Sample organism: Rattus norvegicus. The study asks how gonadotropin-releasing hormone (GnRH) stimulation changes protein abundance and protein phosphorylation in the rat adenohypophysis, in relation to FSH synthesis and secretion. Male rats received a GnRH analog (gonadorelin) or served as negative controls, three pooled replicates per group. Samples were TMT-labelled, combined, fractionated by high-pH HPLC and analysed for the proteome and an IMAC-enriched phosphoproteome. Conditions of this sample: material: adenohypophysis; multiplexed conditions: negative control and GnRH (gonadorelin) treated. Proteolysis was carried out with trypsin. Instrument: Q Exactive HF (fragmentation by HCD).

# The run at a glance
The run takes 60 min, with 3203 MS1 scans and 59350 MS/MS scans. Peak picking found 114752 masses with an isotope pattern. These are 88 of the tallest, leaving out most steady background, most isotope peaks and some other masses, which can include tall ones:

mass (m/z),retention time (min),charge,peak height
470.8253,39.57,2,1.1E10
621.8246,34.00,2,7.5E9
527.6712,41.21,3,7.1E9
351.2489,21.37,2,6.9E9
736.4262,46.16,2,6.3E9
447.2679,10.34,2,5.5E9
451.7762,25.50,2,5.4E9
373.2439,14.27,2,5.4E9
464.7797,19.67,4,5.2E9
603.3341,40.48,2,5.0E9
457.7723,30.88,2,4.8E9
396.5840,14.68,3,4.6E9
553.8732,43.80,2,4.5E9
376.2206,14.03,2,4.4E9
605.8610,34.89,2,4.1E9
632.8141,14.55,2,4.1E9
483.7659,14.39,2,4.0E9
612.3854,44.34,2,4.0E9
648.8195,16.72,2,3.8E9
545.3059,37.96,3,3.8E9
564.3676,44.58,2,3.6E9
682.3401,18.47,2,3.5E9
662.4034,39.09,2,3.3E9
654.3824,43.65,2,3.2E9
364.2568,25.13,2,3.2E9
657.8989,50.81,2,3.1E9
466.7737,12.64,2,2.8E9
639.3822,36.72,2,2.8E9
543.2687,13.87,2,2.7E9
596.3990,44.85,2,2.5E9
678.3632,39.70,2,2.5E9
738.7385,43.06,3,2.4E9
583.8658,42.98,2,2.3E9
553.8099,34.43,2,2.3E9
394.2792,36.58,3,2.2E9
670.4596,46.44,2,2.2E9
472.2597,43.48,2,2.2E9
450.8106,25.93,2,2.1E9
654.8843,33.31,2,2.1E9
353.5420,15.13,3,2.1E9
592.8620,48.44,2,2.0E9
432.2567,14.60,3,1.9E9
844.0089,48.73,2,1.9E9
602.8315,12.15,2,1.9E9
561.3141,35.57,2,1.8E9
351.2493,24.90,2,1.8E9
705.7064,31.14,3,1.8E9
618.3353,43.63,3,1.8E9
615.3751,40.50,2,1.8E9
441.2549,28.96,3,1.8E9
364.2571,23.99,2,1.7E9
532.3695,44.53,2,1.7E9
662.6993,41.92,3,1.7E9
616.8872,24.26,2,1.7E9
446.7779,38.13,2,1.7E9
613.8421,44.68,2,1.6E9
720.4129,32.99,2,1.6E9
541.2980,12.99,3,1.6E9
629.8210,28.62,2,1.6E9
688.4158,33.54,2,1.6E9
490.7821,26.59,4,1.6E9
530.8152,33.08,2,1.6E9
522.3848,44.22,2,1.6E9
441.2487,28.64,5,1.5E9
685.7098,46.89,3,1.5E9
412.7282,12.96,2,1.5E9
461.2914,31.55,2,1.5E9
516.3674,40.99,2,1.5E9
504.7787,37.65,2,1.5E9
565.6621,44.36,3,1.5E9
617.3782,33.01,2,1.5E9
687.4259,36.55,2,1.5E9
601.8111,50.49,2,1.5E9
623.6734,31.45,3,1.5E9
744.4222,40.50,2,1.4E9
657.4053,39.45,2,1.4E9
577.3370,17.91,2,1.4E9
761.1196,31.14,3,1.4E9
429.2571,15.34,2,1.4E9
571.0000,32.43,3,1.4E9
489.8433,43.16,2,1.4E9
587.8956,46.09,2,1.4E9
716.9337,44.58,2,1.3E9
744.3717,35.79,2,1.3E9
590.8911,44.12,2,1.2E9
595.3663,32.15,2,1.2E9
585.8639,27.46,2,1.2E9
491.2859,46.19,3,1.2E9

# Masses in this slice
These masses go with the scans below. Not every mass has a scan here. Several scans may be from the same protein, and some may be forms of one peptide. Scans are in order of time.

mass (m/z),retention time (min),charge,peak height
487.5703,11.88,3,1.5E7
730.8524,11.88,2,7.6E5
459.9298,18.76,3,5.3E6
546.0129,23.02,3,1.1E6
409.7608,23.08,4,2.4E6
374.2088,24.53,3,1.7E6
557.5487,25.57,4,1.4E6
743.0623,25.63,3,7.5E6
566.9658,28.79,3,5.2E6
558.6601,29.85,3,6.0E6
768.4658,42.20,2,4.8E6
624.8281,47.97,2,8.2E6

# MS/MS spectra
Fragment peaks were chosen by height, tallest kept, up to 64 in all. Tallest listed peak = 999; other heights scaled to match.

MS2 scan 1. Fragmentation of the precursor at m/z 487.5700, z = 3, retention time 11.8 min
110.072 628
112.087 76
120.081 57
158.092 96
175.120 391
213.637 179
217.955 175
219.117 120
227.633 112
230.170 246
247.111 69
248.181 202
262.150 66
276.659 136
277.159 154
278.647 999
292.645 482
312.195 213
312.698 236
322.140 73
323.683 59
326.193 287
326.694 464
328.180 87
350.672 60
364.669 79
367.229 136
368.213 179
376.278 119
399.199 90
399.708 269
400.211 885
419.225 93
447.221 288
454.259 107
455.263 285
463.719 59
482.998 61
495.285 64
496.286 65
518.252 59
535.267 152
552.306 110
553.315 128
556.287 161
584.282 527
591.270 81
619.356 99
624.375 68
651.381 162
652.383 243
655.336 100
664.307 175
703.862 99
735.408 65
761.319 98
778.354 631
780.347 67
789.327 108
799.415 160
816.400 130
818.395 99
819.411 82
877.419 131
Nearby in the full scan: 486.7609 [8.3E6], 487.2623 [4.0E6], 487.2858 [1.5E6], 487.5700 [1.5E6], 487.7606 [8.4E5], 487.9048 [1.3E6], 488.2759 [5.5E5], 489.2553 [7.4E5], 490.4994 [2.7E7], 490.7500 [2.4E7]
Top candidate: (tmt)-GC(cam)HVNEC(cam)LSR
Confidence: 99%
Close rivals: none found
Peaks accounted for:
mz,ion
778.35,y6+
110.07,imm(H)
584.28,b3+
292.65,b3++
175.12,y1+
447.22,b2+
230.17,cleaved tag
664.31,y5+
556.29,a3+
535.27,y4+
877.42,y7+
761.32,y6-NH3+
158.09,y1-NH3+
419.23,a2+
399.20,b5++
591.27,b8-H2O++
112.09,imm(R-NH3)
262.15,y2+
463.72,b6++

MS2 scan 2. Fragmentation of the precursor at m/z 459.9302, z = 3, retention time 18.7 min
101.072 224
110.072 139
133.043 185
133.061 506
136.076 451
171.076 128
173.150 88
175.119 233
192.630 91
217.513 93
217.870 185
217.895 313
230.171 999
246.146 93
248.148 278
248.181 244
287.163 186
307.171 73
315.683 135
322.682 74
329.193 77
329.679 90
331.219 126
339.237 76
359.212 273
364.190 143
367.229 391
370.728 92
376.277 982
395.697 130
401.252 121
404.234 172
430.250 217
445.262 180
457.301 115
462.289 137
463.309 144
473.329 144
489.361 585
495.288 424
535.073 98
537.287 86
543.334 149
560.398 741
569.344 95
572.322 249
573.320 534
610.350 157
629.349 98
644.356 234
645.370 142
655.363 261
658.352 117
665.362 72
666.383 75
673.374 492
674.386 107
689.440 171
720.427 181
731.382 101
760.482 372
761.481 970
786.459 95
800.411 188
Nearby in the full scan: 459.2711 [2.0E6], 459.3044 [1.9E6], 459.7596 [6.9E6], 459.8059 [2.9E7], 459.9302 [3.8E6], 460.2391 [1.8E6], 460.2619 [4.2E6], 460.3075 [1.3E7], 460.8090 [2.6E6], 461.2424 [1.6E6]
Top candidate: (tmt)-HQYC(cam)ALK(tmt)
Confidence: 99%
Close rivals: none found
Peaks accounted for:
mz,ion
230.17,cleaved tag
376.28,y1+
560.40,y3+
489.36,y2+
136.08,imm(Y)
495.29,b2+
367.23,b1+
248.15,b2++
101.07,imm(Q)
133.04,imm(C(cam))
720.43,y4+
110.07,imm(H)
658.35,b3+
329.68,b3++
339.24,a1+

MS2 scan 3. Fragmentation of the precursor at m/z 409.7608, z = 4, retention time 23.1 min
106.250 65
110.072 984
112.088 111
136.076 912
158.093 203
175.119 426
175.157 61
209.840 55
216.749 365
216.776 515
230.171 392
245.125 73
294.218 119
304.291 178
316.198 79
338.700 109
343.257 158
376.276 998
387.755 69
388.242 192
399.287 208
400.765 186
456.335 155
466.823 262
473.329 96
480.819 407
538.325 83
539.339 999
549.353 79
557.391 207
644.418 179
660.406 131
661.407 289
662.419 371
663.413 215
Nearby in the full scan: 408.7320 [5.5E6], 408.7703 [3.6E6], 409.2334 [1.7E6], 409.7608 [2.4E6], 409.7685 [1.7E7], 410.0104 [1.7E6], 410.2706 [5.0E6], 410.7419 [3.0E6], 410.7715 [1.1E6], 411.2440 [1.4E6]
Top candidate: (tmt)-K(tmt)PLYHYK(tmt)
Confidence: 98%
Close rivals: none found
Peaks accounted for:
mz,ion
539.34,y2+
376.28,y1+
110.07,imm(H)
136.08,imm(Y)
480.82,b4++
230.17,cleaved tag
399.29,b3++
294.22,b1++
338.70,y3++
549.35,b5++

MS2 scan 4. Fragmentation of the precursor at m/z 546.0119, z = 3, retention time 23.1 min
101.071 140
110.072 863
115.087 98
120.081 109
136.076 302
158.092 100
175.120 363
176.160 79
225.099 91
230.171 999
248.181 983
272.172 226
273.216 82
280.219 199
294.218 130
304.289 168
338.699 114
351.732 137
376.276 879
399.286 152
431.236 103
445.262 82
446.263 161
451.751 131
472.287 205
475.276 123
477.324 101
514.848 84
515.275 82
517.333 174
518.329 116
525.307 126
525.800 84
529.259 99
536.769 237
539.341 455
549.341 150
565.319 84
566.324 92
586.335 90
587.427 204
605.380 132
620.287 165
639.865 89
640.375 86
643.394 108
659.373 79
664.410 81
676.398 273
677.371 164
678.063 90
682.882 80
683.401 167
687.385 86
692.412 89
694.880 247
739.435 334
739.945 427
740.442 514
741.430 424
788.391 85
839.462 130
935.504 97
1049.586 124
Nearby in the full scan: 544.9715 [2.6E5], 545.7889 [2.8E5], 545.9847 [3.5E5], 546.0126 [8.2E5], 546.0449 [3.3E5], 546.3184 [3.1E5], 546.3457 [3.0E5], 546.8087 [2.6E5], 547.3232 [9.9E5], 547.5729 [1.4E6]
The same neutral mass as scan 3, in a different charge state and at about the same time. Shared peaks include scan 3's b1++, b3++, b5++, y1+, y2+ and y3++.
Top candidate: (tmt)-K(tmt)PLYHYK(tmt)
Confidence: 99%
Close rivals: none found
Peaks accounted for:
mz,ion
230.17,cleaved tag
376.28,y1+
110.07,imm(H)
539.34,y2+
136.08,imm(Y)
676.40,y3+
587.43,b1+
399.29,b3++
549.34,b5++
839.46,y4+
294.22,b1++
525.31,y6++
1049.59,y6+
338.70,y3++
659.37,y3-NH3+

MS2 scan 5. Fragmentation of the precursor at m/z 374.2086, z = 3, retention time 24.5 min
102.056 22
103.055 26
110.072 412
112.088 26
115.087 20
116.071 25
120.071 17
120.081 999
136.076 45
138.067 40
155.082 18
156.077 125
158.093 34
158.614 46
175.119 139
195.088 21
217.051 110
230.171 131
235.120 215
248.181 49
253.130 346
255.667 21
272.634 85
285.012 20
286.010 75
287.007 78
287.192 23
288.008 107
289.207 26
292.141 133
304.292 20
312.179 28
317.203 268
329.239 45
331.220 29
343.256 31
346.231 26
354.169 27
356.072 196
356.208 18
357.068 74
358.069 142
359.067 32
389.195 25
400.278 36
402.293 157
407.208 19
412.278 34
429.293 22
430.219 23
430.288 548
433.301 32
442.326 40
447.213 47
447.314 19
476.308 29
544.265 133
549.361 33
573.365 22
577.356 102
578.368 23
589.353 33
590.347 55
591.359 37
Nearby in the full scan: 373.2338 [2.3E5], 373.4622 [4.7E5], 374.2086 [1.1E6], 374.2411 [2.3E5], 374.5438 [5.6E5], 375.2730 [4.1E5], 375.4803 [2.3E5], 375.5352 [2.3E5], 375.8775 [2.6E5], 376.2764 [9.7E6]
Top candidate: (tmt)-SLFPGHPH
Confidence: 98%
Close rivals: none found
Peaks accounted for:
mz,ion
120.08,imm(F)
430.29,b2+
110.07,imm(H)
253.13,y2+
317.20,b1+
235.12,y2-H2O+
402.29,a2+
292.14,internal PGH
544.27,y5+
230.17,cleaved tag
156.08,y1+
577.36,b3+
272.63,y5++
447.21,y4+
138.07,y1-H2O+
412.28,b2-H2O+
549.36,a3+
289.21,a1+
389.20,internal PGHP
195.09,internal GH
155.08,internal PG

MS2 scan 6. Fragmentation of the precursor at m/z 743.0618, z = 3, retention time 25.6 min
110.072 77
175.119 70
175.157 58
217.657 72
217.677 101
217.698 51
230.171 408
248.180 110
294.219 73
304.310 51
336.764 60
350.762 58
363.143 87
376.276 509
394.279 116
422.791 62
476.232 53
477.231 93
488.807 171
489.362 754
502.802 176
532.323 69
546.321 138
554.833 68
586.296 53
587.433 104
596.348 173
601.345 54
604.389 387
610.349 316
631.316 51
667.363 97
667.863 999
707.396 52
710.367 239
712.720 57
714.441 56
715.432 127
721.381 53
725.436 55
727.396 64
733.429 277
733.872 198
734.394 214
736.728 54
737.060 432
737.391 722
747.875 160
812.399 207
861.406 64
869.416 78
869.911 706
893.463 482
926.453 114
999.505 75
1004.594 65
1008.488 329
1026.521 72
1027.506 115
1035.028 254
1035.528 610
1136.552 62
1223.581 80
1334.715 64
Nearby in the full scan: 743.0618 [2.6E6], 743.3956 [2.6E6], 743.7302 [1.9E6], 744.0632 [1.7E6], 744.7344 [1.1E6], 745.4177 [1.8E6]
Top candidate: (tmt)-K(tmt)LSGC(cam)SQDC(cam)EDLK(tmt)
Confidence: 99%
Close rivals: none found
Peaks accounted for:
mz,ion
667.86,b8++
489.36,y2+
737.39,precursor-NH3+++
869.91,b11++
376.28,y1+
893.46,y5+
737.06,precursor-H2O+++
230.17,cleaved tag
604.39,y3+
1008.49,y6+
610.35,b7++
733.43,y4+
812.40,b10++
502.80,b5++
747.88,b9++
546.32,b6++
394.28,b3++
926.45,b12++
587.43,b1+
1223.58,y8+
294.22,b1++
1004.59,b5+
1334.72,b8+
861.41,b11-NH3++
1136.55,y7+
422.79,b4++
350.76,b2++
601.35,b7-H2O++

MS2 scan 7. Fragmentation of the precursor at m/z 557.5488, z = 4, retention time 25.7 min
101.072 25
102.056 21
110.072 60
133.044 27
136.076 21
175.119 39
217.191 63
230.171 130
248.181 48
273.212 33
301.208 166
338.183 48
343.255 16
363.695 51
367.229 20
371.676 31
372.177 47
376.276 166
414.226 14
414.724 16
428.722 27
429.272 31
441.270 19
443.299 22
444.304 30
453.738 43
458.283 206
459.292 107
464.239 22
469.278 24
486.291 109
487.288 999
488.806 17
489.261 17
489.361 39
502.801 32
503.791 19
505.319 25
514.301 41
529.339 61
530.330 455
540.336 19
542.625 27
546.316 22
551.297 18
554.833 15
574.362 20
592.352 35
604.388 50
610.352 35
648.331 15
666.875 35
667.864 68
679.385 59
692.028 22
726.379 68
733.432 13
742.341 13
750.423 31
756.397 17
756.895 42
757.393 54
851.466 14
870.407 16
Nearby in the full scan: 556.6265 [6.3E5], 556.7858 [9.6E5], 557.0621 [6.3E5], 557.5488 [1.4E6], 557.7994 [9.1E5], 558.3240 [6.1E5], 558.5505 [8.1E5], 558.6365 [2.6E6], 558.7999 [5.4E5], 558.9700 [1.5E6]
Same neutral mass as scan 6, at another charge and at about the same time. Shared peaks include that scan's b5++, b6++, b7++, b8++, y1+, y2+, y3+ and y4+.
Top candidate: (tmt)-K(tmt)LSGC(cam)SQDC(cam)EDLK(tmt)
Confidence: 90%
Close rivals: none found
Peaks accounted for:
mz,ion
376.28,y1+
230.17,cleaved tag
667.86,b8++
604.39,y3+
489.36,y2+
610.35,b7++
502.80,b5++
133.04,imm(C(cam))
101.07,imm(Q)
546.32,b6++
102.06,imm(E)
733.43,y4+

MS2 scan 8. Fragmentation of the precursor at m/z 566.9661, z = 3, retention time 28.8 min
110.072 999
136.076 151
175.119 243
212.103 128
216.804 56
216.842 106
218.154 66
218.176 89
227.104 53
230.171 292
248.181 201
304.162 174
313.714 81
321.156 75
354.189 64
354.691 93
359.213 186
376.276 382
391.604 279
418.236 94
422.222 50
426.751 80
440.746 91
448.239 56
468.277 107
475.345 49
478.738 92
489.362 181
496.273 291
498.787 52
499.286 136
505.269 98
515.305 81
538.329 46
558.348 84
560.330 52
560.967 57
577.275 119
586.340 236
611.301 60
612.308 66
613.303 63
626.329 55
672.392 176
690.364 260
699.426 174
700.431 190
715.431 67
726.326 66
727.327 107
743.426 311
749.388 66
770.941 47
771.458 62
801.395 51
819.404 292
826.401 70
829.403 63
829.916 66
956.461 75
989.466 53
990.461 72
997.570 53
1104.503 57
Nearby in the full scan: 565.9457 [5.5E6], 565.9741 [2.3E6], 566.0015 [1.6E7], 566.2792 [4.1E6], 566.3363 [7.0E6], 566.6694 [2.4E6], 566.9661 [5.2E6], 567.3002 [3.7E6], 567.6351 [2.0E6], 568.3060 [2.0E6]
Top candidate: (tmt)-INTNAHELELC(cam)R
Confidence: 99%
Close rivals: none found
Peaks accounted for:
mz,ion
110.07,imm(H)
743.43,b5+
230.17,cleaved tag
819.40,y6+
690.36,y5+
175.12,y1+
672.39,b4+
577.28,y4+
505.27,b7++
478.74,y7++
440.75,b6++
558.35,b3+
956.46,y7+
715.43,a5+
560.97,precursor-H2O+++
448.24,y3+
626.33,b9++
801.40,y6-H2O+

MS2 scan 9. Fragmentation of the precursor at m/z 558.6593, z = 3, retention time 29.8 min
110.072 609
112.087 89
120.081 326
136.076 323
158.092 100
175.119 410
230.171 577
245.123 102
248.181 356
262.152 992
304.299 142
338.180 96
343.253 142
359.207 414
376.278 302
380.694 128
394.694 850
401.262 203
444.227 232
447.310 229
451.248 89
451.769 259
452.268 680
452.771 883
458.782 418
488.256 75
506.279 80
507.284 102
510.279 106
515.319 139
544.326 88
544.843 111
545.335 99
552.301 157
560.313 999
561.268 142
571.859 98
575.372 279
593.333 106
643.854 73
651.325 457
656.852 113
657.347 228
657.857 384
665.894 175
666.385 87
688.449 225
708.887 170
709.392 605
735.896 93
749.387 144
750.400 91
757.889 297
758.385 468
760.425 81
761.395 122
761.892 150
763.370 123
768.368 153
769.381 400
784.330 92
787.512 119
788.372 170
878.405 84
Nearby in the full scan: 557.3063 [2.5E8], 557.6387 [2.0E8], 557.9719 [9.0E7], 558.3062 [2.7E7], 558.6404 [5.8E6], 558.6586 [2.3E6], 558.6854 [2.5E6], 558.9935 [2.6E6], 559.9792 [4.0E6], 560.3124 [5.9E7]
Top candidate: (tmt)-EEYHVVIQAK(tmt)
Confidence: 99%
Close rivals: none found
Peaks accounted for:
mz,ion
394.69,b4++
110.07,imm(H)
230.17,cleaved tag
651.33,b3+
359.21,b1+
136.08,imm(Y)
376.28,y1+
575.37,y3+
444.23,b5++
447.31,y2+
688.45,y4+
788.37,b4+
787.51,y5+
488.26,b2+

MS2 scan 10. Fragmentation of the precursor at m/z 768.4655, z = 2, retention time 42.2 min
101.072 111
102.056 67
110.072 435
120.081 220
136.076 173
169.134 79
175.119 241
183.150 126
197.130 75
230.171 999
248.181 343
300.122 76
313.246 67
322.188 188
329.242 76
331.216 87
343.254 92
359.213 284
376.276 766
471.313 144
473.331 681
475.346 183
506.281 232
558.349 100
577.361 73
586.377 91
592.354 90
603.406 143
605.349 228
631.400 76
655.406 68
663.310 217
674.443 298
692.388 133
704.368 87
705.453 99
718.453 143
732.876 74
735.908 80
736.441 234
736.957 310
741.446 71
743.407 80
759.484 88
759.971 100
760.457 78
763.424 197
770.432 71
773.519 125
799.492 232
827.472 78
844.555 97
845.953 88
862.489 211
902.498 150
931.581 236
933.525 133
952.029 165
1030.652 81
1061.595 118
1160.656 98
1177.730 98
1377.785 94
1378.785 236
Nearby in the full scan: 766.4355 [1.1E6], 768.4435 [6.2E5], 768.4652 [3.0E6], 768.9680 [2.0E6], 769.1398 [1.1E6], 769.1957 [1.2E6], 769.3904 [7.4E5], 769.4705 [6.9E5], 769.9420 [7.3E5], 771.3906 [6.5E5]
Top candidate: (tmt)-EFVSAVAQVK(tmt)
Confidence: 99%
Close rivals: none found
Peaks accounted for:
mz,ion
230.17,cleaved tag
376.28,y1+
674.44,y4+
359.21,b1+
931.58,y7+
506.28,b2+
605.35,b3+
120.08,imm(F)
862.49,b6+
763.42,b5+
475.35,y2+
603.41,y3+
933.53,b7+
692.39,b4+
773.52,y5+
1061.60,b8+
101.07,imm(Q)
1160.66,b9+
1177.73,y9+
844.56,y6+
586.38,y3-NH3+
331.22,a1+
1030.65,y8+
577.36,a3+
102.06,imm(E)

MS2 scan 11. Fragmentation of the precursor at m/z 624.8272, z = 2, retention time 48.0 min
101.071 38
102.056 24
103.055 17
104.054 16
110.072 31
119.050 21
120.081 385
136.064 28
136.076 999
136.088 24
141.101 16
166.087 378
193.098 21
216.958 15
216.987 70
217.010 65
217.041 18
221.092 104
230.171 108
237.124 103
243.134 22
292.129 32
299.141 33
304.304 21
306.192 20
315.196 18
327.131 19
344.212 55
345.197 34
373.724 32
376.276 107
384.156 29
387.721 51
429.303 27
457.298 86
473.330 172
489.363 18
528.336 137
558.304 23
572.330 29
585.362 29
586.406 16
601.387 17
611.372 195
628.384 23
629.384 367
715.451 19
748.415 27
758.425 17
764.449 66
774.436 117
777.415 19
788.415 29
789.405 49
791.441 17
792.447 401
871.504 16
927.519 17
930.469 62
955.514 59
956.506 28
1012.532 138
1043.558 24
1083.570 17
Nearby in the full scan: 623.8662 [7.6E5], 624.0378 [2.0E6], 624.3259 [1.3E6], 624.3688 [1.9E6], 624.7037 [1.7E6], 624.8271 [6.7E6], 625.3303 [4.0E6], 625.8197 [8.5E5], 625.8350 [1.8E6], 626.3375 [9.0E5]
Top candidate: (tmt)-NIATYYGAF
Confidence: 99%
Close rivals: none found
Peaks accounted for:
mz,ion
136.08,imm(Y)
792.45,b5+
120.08,imm(F)
166.09,y1+
629.38,b4+
611.37,b4-H2O+
1012.53,b7+
528.34,b3+
774.44,b5-H2O+
230.17,cleaved tag
221.09,internal YG
237.12,y2+
457.30,b2+
764.45,a5+
955.51,b6+
344.21,b1+
292.13,internal YGA
384.16,internal YYG
429.30,a2+
193.10,internal YG-CO
601.39,a4+
927.52,a6+
1083.57,b8+

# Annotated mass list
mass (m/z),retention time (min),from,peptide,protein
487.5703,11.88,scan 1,(tmt)-GC(cam)HVNEC(cam)LSR,Lrp1
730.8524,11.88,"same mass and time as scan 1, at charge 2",(tmt)-GC(cam)HVNEC(cam)LSR,Lrp1
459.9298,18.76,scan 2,(tmt)-HQYC(cam)ALK(tmt),Fryl
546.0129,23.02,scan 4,(tmt)-K(tmt)PLYHYK(tmt),Tnik
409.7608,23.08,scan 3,(tmt)-K(tmt)PLYHYK(tmt),Tnik
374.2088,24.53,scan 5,(tmt)-SLFPGHPH,Lrp1
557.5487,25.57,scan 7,(tmt)-K(tmt)LSGC(cam)SQDC(cam)EDLK(tmt),Lrp1
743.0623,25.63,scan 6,(tmt)-K(tmt)LSGC(cam)SQDC(cam)EDLK(tmt),Lrp1
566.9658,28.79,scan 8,(tmt)-INTNAHELELC(cam)R,Fryl
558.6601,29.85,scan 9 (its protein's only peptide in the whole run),(tmt)-EEYHVVIQAK(tmt),Cdh11 (rests on one peptide)
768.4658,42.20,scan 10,(tmt)-EFVSAVAQVK(tmt),Fryl
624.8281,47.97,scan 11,(tmt)-NIATYYGAF,Tnik

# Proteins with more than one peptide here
- Scans 1, 5, 6 and 7: 3 peptides of Prolow-density lipoprotein receptor-related protein 1 (Lrp1, G3V928). These scans cover residues 2939-2961 and 3881-3888 of its 4545 residues.
- Scans 2, 8 and 10: 3 peptides of FRY like transcription coactivator (Fryl, D3ZQY4). These scans cover residues 1217-1223, 2927-2938 and 3021-3030 of its 3118 residues.
- Scans 3, 4 and 11: 2 peptides of non-specific serine/threonine protein kinase (Tnik, A0A0G2K490). These scans cover residues 81-89 and 516-522 of its 1360 residues.